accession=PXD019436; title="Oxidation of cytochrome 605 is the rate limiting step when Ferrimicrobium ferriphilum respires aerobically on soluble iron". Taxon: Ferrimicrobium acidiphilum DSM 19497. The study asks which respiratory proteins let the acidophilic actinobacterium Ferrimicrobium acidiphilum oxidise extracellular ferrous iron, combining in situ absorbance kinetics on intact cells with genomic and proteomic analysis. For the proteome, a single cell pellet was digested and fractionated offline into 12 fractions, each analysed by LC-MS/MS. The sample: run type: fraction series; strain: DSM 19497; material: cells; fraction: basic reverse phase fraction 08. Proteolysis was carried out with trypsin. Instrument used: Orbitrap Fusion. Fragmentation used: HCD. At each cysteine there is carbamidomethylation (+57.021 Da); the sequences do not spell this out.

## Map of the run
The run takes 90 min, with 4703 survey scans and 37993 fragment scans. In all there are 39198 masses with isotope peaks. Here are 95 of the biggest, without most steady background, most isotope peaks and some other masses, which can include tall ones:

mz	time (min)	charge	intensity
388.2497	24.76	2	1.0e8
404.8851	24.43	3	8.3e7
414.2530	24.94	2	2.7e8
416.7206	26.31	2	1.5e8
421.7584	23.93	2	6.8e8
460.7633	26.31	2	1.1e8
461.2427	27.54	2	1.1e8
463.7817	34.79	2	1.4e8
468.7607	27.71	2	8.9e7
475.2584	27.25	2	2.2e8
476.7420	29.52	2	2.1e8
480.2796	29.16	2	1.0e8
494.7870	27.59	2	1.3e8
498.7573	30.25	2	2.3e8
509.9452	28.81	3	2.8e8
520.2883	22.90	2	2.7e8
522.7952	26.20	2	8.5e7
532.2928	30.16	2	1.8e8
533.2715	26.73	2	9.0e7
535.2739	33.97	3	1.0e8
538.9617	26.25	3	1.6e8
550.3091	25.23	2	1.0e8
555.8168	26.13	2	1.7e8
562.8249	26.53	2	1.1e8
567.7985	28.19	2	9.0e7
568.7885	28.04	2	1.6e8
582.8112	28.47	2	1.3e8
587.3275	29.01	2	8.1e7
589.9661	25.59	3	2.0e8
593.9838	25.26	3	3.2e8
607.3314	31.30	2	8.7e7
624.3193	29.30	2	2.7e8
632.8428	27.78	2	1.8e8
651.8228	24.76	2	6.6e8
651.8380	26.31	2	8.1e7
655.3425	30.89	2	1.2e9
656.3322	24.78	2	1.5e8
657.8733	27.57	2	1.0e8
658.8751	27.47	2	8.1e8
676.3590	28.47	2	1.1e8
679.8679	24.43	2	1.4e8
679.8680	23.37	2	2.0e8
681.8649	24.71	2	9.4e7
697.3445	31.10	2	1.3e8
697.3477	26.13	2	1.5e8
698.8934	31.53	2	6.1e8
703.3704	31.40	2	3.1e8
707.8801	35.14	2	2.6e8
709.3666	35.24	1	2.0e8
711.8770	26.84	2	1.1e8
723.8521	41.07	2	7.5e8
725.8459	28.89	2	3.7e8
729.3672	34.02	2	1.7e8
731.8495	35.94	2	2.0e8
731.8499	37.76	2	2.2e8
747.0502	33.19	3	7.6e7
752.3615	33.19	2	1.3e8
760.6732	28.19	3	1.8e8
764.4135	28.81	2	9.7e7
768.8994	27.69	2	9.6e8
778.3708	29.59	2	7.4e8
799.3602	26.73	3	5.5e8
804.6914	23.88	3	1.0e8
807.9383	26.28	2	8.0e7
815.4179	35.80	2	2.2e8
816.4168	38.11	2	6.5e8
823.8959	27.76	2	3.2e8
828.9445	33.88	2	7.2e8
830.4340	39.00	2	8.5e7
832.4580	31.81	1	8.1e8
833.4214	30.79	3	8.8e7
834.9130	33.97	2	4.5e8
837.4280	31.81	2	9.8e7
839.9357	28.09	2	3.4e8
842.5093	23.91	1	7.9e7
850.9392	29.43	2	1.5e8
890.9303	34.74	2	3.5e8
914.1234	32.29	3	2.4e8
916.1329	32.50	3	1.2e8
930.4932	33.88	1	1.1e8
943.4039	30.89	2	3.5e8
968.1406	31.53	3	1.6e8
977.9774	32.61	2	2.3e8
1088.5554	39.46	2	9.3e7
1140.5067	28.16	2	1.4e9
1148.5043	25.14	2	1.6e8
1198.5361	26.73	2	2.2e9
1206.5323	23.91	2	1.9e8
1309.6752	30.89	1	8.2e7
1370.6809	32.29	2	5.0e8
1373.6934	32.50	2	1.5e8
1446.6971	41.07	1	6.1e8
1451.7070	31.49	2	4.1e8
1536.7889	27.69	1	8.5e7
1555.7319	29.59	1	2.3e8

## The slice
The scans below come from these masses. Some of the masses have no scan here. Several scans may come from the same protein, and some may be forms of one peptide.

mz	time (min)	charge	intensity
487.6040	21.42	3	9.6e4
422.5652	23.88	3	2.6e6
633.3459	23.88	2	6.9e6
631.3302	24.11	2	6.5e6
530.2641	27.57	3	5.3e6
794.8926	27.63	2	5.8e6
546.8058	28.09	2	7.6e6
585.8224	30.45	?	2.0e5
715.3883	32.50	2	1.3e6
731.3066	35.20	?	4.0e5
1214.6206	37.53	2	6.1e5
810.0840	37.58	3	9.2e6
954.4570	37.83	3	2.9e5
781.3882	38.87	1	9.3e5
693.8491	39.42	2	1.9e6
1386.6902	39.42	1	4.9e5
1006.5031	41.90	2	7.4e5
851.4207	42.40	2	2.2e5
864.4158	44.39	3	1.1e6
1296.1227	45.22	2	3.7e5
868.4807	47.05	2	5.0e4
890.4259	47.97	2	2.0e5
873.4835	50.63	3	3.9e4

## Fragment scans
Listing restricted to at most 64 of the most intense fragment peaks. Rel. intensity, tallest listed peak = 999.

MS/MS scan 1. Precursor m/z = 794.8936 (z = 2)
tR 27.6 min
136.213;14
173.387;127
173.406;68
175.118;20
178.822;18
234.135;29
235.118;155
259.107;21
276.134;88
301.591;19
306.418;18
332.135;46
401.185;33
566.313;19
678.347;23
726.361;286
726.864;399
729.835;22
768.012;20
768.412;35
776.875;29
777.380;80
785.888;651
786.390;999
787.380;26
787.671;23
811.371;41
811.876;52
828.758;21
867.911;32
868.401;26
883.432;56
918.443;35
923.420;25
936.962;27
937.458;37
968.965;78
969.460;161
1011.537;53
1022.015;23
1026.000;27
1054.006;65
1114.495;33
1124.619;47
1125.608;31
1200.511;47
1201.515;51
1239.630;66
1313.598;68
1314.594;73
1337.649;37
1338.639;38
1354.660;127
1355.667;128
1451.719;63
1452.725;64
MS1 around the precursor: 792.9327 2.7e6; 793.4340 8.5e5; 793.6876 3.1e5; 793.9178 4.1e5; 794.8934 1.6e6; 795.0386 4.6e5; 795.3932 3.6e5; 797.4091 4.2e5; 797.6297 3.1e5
Putative peptide: HPDDLKDVVYTMR
ID confidence: secure, 99%
Source protein: Coproheme decarboxylase (FEAC_07300, A0A0D8FWF2)
Fragment ions: y1 = 175.12, y6 = 768.41, y7 = 883.43, y8 = 1011.54, y9 = 1124.62, y10 = 1239.63, y11 = 1354.66, y12 = 1451.72, y12^2 = 726.36, b2 = 235.12, y11-NH3 = 1337.65, b3-H2O = 332.14, parent-H2O^2 = 785.89, parent-NH3^2 = 786.39, y12^2 13C = 726.86, y11 13C = 1355.67, y12 13C = 1452.73

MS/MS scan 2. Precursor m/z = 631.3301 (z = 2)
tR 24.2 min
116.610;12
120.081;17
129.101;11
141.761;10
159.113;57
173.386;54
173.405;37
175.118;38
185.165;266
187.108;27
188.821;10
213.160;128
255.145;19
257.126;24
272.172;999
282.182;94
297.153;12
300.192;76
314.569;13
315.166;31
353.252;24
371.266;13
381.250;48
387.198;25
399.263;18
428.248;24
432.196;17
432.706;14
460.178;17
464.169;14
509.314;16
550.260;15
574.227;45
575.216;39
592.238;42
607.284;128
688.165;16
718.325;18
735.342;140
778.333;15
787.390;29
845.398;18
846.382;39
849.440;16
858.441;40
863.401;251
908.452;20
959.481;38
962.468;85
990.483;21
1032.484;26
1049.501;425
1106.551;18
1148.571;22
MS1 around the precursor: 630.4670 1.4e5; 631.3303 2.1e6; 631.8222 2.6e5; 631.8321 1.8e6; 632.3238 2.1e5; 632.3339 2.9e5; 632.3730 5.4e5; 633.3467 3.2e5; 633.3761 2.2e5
Putative peptide: LVSVQQGYDPR
ID confidence: secure, 99%
Source protein: Acetophenone carboxylase gamma subunit (apc3, A0A0D8FV97)
Fragment ions: y1 = 175.12, y2 = 272.17, y3 = 387.20, y4 = 550.26, y5 = 607.28, y6 = 735.34, y7 = 863.40, y8 = 962.47, y9 = 1049.50, y10 = 1148.57, b2 = 213.16, b3 = 300.19, b4 = 399.26, b9 = 990.48, y2-NH3 = 255.15, y7-H2O = 845.40, y7-NH3 = 846.38, y9-NH3 = 1032.48, b3-H2O = 282.18, b4-H2O = 381.25, b8-NH3 = 858.44, a2 = 185.17, a4 = 371.27, internal VS-CO = 159.11, internal VS = 187.11, internal QQ = 257.13, internal SVQ = 315.17

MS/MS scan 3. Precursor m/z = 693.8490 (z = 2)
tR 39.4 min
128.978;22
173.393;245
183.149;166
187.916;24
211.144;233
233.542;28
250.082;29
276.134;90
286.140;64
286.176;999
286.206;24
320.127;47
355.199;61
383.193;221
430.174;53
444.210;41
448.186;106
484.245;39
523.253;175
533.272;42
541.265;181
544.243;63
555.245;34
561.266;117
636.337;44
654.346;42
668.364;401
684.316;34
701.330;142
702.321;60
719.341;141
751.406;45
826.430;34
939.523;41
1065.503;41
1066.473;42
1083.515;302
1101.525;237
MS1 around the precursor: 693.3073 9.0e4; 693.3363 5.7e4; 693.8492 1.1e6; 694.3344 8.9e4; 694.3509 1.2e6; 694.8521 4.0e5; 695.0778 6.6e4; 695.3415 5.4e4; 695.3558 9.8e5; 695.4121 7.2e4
Putative peptide: GDFQIGTPEGVPLG
ID confidence: probable, 90%
Source protein: Uncharacterized protein (FEAC_01460, A0A0D8FYK0)
Fragment ions: y3 = 286.18, y7 = 668.36, y9 = 826.43, y10 = 939.52, b3 = 320.13, b4 = 448.19, b5 = 561.27, b7 = 719.34, b11 = 1101.53, y8-H2O = 751.41, b4-H2O = 430.17, b5-NH3 = 544.24, b7-H2O = 701.33, b7-NH3 = 702.32, b11-H2O = 1083.52, a5 = 533.27, internal PL-CO = 183.15, internal PL = 211.14, internal FQ = 276.13, internal EGV = 286.14, internal PEGV = 383.19

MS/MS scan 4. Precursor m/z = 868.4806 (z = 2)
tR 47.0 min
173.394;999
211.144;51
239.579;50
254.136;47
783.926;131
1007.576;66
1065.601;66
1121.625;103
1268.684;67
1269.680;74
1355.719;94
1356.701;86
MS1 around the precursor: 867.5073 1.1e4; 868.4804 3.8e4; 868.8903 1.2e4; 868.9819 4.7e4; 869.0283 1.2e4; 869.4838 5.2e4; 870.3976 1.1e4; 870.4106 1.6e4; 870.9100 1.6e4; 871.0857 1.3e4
Putative peptide: GIPLSFGGPYLGLFAAR
ID confidence: probable, 90%
Source protein: Putative glycine dehydrogenase (Decarboxylating) subunit 1 (gcvPA, A0A0D8FYA5)
Fragment ions: y9 = 1007.58, y11 = 1121.63, y12 = 1268.68, y13 = 1355.72, y12 13C = 1269.68

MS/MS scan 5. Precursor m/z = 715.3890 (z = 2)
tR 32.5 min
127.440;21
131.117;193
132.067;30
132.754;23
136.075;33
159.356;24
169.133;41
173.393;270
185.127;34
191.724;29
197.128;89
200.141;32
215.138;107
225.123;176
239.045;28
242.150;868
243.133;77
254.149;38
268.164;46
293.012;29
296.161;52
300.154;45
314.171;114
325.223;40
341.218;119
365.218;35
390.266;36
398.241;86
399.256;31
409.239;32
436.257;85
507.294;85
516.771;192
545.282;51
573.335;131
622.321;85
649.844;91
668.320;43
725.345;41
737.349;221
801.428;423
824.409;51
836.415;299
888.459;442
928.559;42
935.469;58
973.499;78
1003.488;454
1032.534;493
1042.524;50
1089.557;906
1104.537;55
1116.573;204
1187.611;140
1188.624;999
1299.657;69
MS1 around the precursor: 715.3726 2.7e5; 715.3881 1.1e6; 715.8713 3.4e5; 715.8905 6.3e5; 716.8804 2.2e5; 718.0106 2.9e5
Putative peptide: IQVGPVVDDAAFAK
ID confidence: secure, 99%
Source protein: L-glutamate gamma-semialdehyde dehydrogenase (rocA2, A0A0D8FUP3)
Fragment ions: y3 = 365.22, y4 = 436.26, y5 = 507.29, y6 = 622.32, y7 = 737.35, y8 = 836.42, y10 = 1032.53, y10^2 = 516.77, y11 = 1089.56, y11^2 = 545.28, y12 = 1188.62, b2 = 242.15, b3 = 341.22, b4 = 398.24, y2-H2O = 200.14, y13-NH3 = 1299.66, y13-H2O^2 = 649.84, b2-NH3 = 225.12, internal PV-CO = 169.13, internal PV = 197.13, internal VGP = 254.15, internal VVD = 314.17

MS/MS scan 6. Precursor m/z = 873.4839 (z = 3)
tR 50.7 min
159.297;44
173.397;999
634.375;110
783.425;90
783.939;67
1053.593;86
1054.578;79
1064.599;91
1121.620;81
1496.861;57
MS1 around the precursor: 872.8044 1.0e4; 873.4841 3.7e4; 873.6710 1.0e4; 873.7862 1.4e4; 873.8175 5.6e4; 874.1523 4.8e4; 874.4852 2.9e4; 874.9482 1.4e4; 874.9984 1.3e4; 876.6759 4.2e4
Putative peptide: IVVGEGQSLGIPLSFGGPYLGLFAAR
ID confidence: uncertain, 60%
Source protein: Putative glycine dehydrogenase (Decarboxylating) subunit 1 (gcvPA, A0A0D8FYA5), if the peptide is right
Fragment ions: y6 = 634.38, y10 = 1064.60, y11 = 1121.62, y15^2 = 783.43, b11 = 1053.59

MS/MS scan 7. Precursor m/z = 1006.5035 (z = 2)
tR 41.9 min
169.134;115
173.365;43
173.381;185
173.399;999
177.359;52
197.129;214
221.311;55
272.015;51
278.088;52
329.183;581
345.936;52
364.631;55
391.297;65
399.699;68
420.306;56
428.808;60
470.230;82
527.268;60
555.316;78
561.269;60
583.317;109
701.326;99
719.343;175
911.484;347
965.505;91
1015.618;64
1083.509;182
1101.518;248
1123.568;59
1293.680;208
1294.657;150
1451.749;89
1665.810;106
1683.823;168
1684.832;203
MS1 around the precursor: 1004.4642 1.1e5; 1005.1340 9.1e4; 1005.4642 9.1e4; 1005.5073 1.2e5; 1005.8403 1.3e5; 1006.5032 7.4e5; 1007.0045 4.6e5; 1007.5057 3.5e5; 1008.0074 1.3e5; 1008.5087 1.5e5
Compared with scan 3, the neutral mass is about 625.31 Da heavier. The peaks in common include scan 3's b5, b7 and b11. Shifted by that mass: scan 3's y3 to 911.48 (y9 here), y7 to 1293.68 (y13 here), y9 to 1451.75 (y15 here).
Putative peptide: GDFQIGTPEGVPLGSDIPVN
ID confidence: uncertain, 60%
Source protein: Uncharacterized protein (FEAC_01460, A0A0D8FYK0), if the peptide is right
Fragment ions: y3 = 329.18, y9 = 911.48, y13 = 1293.68, y15 = 1451.75, b5 = 561.27, b7 = 719.34, b11 = 1101.52, b17 = 1683.82, b7-H2O = 701.33, b11-H2O = 1083.51, b13-NH3 = 1294.66, b17-H2O = 1665.81, internal VP-CO = 169.13, internal VP = 197.13, b17 13C = 1684.83

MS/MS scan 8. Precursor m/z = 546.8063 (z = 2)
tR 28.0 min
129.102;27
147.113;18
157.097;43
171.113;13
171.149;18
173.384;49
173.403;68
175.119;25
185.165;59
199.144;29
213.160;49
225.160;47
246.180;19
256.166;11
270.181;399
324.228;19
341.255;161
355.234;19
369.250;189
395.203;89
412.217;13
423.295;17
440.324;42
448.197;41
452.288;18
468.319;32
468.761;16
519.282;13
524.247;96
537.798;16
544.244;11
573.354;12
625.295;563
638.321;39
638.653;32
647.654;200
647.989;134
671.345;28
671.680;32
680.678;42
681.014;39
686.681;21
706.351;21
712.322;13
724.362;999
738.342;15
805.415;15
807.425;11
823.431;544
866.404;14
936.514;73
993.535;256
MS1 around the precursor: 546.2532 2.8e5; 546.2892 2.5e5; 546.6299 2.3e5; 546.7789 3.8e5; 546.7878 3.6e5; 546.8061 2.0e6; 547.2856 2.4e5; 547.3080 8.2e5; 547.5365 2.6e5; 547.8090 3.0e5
Putative peptide: VGLVVTEGYR
ID confidence: secure, 99%
Source protein: Acetophenone carboxylase gamma subunit (apc3, A0A0D8FV97)
Fragment ions: y1 = 175.12, y3 = 395.20, y4 = 524.25, y5 = 625.30, y6 = 724.36, y7 = 823.43, y7^2 = 412.22, y8 = 936.51, y8^2 = 468.76, y9 = 993.54, b2 = 157.10, b3 = 270.18, b4 = 369.25, b5 = 468.32, y6-H2O = 706.35, y7-H2O = 805.42, a2 = 129.10, a4 = 341.26, a5 = 440.32, parent-H2O^2 = 537.80, internal GL = 171.11, internal VV-CO = 171.15, internal LV-CO = 185.17, internal VV = 199.14, internal LV = 213.16

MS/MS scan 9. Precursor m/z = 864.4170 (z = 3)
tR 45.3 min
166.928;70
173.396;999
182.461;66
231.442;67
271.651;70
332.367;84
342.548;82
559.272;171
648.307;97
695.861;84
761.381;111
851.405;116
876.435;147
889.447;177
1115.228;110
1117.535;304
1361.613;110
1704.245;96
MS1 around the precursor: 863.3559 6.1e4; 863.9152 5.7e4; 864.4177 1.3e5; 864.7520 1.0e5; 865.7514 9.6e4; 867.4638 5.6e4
Putative peptide: AFVTEPDILLMDEPMGALDEQTR
ID confidence: uncertain, 60%
Source protein: Aliphatic sulfonates import ATP-binding protein SsuB (ssuB, A0A0D8FTK3), if the peptide is right
Fragment ions: y5 = 648.31, y6 = 761.38, y8 = 889.45, y10 = 1117.54, y10^2 = 559.27, y12 = 1361.61, y15-NH3^2 = 851.41

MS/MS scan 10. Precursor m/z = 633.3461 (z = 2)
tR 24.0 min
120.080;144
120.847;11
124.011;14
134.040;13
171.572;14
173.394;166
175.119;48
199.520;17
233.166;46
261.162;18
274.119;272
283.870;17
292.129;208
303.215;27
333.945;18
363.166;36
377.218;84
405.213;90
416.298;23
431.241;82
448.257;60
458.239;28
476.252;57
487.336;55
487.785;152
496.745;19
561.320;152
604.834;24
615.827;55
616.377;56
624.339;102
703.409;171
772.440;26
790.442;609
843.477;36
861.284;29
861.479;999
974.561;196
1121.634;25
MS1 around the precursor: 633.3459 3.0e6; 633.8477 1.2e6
Putative peptide: GSFIASSEALKR
ID confidence: secure, 99%
Source protein: LarA-like N-terminal domain-containing protein (FEAC_14380, A0A0D8FUL5)
Fragment ions: y1 = 175.12, y2 = 303.22, y3 = 416.30, y4 = 487.34, y5 = 616.38, y6 = 703.41, y7 = 790.44, y8 = 861.48, y8^2 = 431.24, y9 = 974.56, y9^2 = 487.79, y10 = 1121.63, y10^2 = 561.32, y11^2 = 604.83, b3 = 292.13, b4 = 405.21, b5 = 476.25, b3-H2O = 274.12, b5-H2O = 458.24, a4 = 377.22, a5 = 448.26, parent-H2O^2 = 624.34, internal FI-CO = 233.17, internal FI = 261.16, imm F = 120.08

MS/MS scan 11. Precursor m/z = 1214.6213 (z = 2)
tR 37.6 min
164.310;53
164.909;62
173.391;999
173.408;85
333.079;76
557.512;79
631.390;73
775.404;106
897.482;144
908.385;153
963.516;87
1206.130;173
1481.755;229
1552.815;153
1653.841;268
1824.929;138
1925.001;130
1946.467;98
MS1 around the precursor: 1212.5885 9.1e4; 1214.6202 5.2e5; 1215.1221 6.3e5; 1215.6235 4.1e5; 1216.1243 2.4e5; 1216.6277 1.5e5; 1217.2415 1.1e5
Putative peptide: SPYGVTGITAGEVEAVHEITLER
ID confidence: probable, 90%
Source protein: LarA-like N-terminal domain-containing protein (FEAC_14380, A0A0D8FUL5)
Fragment ions: y5 = 631.39, y7 = 897.48, y13 = 1481.76, y14 = 1552.82, y15 = 1653.84, y18 = 1925.00, b8 = 775.40, parent-NH3^2 = 1206.13

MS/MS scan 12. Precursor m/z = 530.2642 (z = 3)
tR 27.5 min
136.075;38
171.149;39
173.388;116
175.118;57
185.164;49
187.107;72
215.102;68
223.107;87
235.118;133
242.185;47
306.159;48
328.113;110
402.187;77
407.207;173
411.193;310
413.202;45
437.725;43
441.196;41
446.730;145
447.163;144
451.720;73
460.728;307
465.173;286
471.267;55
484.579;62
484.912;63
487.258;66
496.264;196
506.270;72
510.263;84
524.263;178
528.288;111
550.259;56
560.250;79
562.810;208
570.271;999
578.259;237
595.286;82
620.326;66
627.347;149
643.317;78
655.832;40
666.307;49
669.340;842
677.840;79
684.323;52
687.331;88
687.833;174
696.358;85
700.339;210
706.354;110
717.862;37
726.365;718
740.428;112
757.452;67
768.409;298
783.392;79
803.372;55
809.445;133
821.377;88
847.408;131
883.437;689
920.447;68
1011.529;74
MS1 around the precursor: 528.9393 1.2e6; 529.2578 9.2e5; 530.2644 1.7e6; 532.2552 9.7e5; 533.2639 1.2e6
Same neutral mass as scan 1, at another charge and at about the same time. The peaks in common include that scan's b2, y1, y6, y7, y8 and y12^2.
Putative peptide: HPDDLKDVVYTMR
ID confidence: secure, 99%
Source protein: Coproheme decarboxylase (FEAC_07300, A0A0D8FWF2)
Fragment ions: y1 = 175.12, y2 = 306.16, y3 = 407.21, y4 = 570.27, y5 = 669.34, y6 = 768.41, y7 = 883.44, y8 = 1011.53, y8^2 = 506.27, y9^2 = 562.81, y10^2 = 620.33, y11^2 = 677.84, y12^2 = 726.37, y12^3 = 484.58, b2 = 235.12, b4 = 465.17, b5 = 578.26, b6 = 706.35, b7 = 821.38, b7^2 = 411.19, b8 = 920.45, b8^2 = 460.73, b9^2 = 510.26, b4-H2O = 447.16, b5-H2O = 560.25, b7-H2O = 803.37, b7-H2O^2 = 402.19, b8-H2O^2 = 451.72, a5 = 550.26, parent-H2O^3 = 524.26, internal DV-CO = 187.11, internal DV = 215.10, internal LK = 242.19, internal PDD = 328.11, internal PDDL = 441.20, internal PDDLKD = 684.32, imm Y = 136.08, y12^3 13C = 484.91

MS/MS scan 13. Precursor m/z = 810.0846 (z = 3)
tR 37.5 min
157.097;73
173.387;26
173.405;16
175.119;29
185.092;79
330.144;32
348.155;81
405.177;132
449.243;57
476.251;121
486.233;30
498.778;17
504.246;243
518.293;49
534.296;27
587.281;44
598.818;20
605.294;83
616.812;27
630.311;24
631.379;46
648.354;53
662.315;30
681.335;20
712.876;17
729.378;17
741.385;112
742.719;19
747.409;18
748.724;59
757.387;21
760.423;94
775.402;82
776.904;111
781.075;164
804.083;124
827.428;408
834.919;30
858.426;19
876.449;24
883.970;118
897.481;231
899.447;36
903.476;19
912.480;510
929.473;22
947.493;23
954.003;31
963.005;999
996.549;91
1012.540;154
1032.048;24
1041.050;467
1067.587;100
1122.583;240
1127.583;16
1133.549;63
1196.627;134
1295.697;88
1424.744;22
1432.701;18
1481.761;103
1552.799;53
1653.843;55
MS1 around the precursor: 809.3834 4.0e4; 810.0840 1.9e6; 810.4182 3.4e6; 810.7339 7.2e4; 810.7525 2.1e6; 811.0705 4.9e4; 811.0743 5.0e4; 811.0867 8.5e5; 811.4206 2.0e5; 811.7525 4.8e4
Same neutral mass as scan 11, in a different charge state and at about the same time. The peaks in common include scan 11's b8, y5, y7, y13, y14 and y15.
Putative peptide: SPYGVTGITAGEVEAVHEITLER
ID confidence: secure, 98%
Source protein: LarA-like N-terminal domain-containing protein (FEAC_14380, A0A0D8FUL5)
Fragment ions: y1 = 175.12, y4 = 518.29, y5 = 631.38, y6 = 760.42, y7 = 897.48, y7^2 = 449.24, y8 = 996.55, y8^2 = 498.78, y9 = 1067.59, y9^2 = 534.30, y10 = 1196.63, y10^2 = 598.82, y11 = 1295.70, y11^2 = 648.35, y12 = 1424.74, y12^2 = 712.88, y13 = 1481.76, y13^2 = 741.39, y14 = 1552.80, y14^2 = 776.90, y15 = 1653.84, y15^2 = 827.43, y16^2 = 883.97, y17^2 = 912.48, y18^2 = 963.01, y19^2 = 1012.54, y20^2 = 1041.05, y21^2 = 1122.58, y21^3 = 748.72, y22^3 = 781.08, b2 = 185.09, b3 = 348.16, b4 = 405.18, b5 = 504.25, b6 = 605.29, b7 = 662.32, b8 = 775.40, b9 = 876.45, b10 = 947.49, b12 = 1133.55, b15 = 1432.70, b17^2 = 834.92, y17-H2O^2 = 903.48, y18-H2O^2 = 954.00, y20-H2O^2 = 1032.05, b3-H2O = 330.14, b5-H2O = 486.23, b6-H2O = 587.28, b8-H2O = 757.39, b10-H2O = 929.47, a2 = 157.10, a5 = 476.25, a8 = 747.41, parent-H2O^3 = 804.08

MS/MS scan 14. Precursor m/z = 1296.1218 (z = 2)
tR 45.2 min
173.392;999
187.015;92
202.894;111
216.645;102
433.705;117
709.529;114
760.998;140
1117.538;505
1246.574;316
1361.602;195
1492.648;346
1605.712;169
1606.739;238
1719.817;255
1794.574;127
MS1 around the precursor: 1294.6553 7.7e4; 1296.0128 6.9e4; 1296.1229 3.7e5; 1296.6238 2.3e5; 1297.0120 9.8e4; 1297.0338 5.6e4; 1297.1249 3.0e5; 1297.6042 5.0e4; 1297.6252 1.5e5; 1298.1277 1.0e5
Putative peptide: AFVTEPDILLMDEPMGALDEQTR
ID confidence: uncertain, 60%
Source protein: Aliphatic sulfonates import ATP-binding protein SsuB (ssuB, A0A0D8FTK3), if the peptide is right
Fragment ions: y10 = 1117.54, y11 = 1246.57, y12 = 1361.60, y13 = 1492.65, y14 = 1605.71

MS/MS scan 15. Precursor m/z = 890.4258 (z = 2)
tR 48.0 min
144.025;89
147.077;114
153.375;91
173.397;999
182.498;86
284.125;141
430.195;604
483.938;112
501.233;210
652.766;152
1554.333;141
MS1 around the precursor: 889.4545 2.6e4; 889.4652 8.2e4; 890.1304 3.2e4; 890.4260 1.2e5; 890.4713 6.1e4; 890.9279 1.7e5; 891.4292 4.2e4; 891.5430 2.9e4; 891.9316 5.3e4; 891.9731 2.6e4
Putative peptide: TGAFEVIDELGFAPDAQ
ID confidence: uncertain, 60%
Source protein: Threonine synthase (thrC, A0A0D8FX78), if the peptide is right
Fragment ions: y1 = 147.08, y4 = 430.20, y5 = 501.23, internal APD = 284.13

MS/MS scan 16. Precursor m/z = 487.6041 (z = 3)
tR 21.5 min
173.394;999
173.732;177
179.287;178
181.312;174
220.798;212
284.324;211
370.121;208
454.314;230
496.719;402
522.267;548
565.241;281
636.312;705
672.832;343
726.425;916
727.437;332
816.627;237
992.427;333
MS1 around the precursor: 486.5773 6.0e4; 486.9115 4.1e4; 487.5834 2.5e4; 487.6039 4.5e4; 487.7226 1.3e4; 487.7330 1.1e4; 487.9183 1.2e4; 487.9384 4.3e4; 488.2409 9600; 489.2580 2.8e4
Putative peptide: RVIVSNGVNPSYR
ID confidence: probable, 90%
Source protein: Putative glycine dehydrogenase (Decarboxylating) subunit 1 (gcvPA, A0A0D8FYA5)
Fragment ions: y4 = 522.27, y5 = 636.31, b7 = 726.43

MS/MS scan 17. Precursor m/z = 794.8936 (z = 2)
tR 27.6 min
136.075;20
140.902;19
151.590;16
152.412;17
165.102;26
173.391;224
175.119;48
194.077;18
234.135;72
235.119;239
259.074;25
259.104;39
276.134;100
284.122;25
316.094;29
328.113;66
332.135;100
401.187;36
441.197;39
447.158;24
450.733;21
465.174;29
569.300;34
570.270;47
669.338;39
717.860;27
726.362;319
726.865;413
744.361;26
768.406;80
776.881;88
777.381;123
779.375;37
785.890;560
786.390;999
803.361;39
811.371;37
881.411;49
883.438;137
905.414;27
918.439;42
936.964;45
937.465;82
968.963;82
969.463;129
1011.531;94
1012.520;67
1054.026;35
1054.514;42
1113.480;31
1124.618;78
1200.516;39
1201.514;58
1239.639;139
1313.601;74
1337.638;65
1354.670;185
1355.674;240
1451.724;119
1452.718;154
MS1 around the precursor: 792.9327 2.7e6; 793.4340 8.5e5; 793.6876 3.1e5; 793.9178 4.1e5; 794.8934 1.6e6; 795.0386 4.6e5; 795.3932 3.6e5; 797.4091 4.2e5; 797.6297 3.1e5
The same precursor as scan 1 and at about the same time. Shared peaks include that scan's y6, y7, y8, y9, y10, y11, y12 and y12^2.
Putative peptide: HPDDLKDVVYTMR
ID confidence: secure, 99%
Source protein: Coproheme decarboxylase (FEAC_07300, A0A0D8FWF2)
Fragment ions: y1 = 175.12, y4 = 570.27, y5 = 669.34, y6 = 768.41, y7 = 883.44, y8 = 1011.53, y9 = 1124.62, y10 = 1239.64, y11 = 1354.67, y12 = 1451.72, y12^2 = 726.36, b2 = 235.12, b4 = 465.17, y11-NH3 = 1337.64, b3-H2O = 332.14, b4-H2O = 447.16, b7-H2O = 803.36, parent-H2O^2 = 785.89, internal PDD = 328.11, internal PDDL = 441.20, imm Y = 136.08, y12^2 13C = 726.87, parent-H2O^2 13C = 786.39, y11 13C = 1355.67, y12 13C = 1452.72

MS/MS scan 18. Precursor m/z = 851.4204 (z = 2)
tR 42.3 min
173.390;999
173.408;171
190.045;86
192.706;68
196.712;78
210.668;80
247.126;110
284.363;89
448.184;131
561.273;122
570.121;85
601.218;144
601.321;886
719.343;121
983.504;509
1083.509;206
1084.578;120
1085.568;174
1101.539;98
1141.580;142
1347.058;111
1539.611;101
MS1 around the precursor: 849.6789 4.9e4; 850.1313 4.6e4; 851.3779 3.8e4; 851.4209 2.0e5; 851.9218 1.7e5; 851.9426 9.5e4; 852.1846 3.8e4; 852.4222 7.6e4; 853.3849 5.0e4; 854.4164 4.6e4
Compared with scan 3, this peptide measures about 315.14 Da heavier. The peaks in common include that scan's b4, b5, b7 and b11. Shifted by that mass: that scan's y3 to 601.32 (y6 here), y7 to 983.50 (y10 here), y9 to 1141.58 (y12 here).
Putative peptide: GDFQIGTPEGVPLGSDI
ID confidence: probable, 90%
Source protein: Uncharacterized protein (FEAC_01460, A0A0D8FYK0)
Fragment ions: y2 = 247.13, y6 = 601.32, y10 = 983.50, y12 = 1141.58, b4 = 448.18, b5 = 561.27, b7 = 719.34, b11 = 1101.54, b11-H2O = 1083.51

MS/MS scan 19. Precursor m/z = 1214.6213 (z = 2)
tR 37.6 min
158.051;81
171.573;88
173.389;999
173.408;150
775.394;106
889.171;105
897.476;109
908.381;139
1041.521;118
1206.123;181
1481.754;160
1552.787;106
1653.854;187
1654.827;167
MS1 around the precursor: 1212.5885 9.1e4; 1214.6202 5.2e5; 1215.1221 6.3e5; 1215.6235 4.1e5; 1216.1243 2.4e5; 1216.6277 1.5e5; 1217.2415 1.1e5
The same precursor as scan 11 and at about the same time. Shared peaks include that scan's b8, y7, y13 and y14.
Putative peptide: SPYGVTGITAGEVEAVHEITLER
ID confidence: uncertain, 60%
Source protein: LarA-like N-terminal domain-containing protein (FEAC_14380, A0A0D8FUL5), if the peptide is right
Fragment ions: y7 = 897.48, y13 = 1481.75, y14 = 1552.79, b8 = 775.39

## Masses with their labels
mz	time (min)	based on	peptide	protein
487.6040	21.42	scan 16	RVIVSNGVNPSYR	gcvPA
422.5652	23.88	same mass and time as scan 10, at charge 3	GSFIASSEALKR	LarA-like N-terminal domain-containing protein (A0A0D8FUL5)
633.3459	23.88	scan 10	GSFIASSEALKR	LarA-like N-terminal domain-containing protein (A0A0D8FUL5)
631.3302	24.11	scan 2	LVSVQQGYDPR	apc3
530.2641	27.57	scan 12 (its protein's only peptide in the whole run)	HPDDLKDVVYTMR	Coproheme decarboxylase (A0A0D8FWF2) (rests on one peptide)
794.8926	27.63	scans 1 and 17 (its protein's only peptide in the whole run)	HPDDLKDVVYTMR	Coproheme decarboxylase (A0A0D8FWF2) (rests on one peptide)
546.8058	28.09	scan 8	VGLVVTEGYR	apc3
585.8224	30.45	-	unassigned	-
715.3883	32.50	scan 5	IQVGPVVDDAAFAK	rocA2
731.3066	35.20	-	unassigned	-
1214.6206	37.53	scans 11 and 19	SPYGVTGITAGEVEAVHEITLER	LarA-like N-terminal domain-containing protein (A0A0D8FUL5)
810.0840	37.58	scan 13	SPYGVTGITAGEVEAVHEITLER	LarA-like N-terminal domain-containing protein (A0A0D8FUL5)
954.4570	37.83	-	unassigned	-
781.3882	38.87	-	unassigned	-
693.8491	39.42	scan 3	GDFQIGTPEGVPLG	Uncharacterized protein (A0A0D8FYK0)
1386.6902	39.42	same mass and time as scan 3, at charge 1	GDFQIGTPEGVPLG	Uncharacterized protein (A0A0D8FYK0)
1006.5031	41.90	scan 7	GDFQIGTPEGVPLGSDIPVN (uncertain)	Uncharacterized protein (A0A0D8FYK0), if the peptide is right
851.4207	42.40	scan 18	GDFQIGTPEGVPLGSDI	Uncharacterized protein (A0A0D8FYK0)
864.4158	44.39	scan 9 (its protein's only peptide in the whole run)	AFVTEPDILLMDEPMGALDEQTR (uncertain)	ssuB, if the peptide is right (rests on one peptide)
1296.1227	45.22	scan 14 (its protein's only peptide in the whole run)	AFVTEPDILLMDEPMGALDEQTR (uncertain)	ssuB, if the peptide is right (rests on one peptide)
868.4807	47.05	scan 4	GIPLSFGGPYLGLFAAR	gcvPA
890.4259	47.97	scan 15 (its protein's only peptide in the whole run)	TGAFEVIDELGFAPDAQ (uncertain)	thrC, if the peptide is right (rests on one peptide)
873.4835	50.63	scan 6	IVVGEGQSLGIPLSFGGPYLGLFAAR (uncertain)	gcvPA, if the peptide is right

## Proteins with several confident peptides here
- Scans 2 and 8: 2 peptides of Acetophenone carboxylase gamma subunit (apc3, A0A0D8FV97). These scans cover residues 82-91 and 432-442 of its 683 residues.
- Scans 3 and 18: 2 peptides of Uncharacterized protein (FEAC_01460, A0A0D8FYK0). These scans cover residues 55-71 of its 134 residues. Scan 7 may belong here too.
- Scans 4 and 16: 2 peptides of Putative glycine dehydrogenase (Decarboxylating) subunit 1 (gcvPA, A0A0D8FYA5). These scans cover residues 157-169 and 268-284 of its 443 residues. Scan 6 may belong here too.
- Scans 10, 11 and 13: 2 peptides of LarA-like N-terminal domain-containing protein (FEAC_14380, A0A0D8FUL5). These scans cover residues 286-297 and 312-334 of its 528 residues. Scan 19 may belong here too.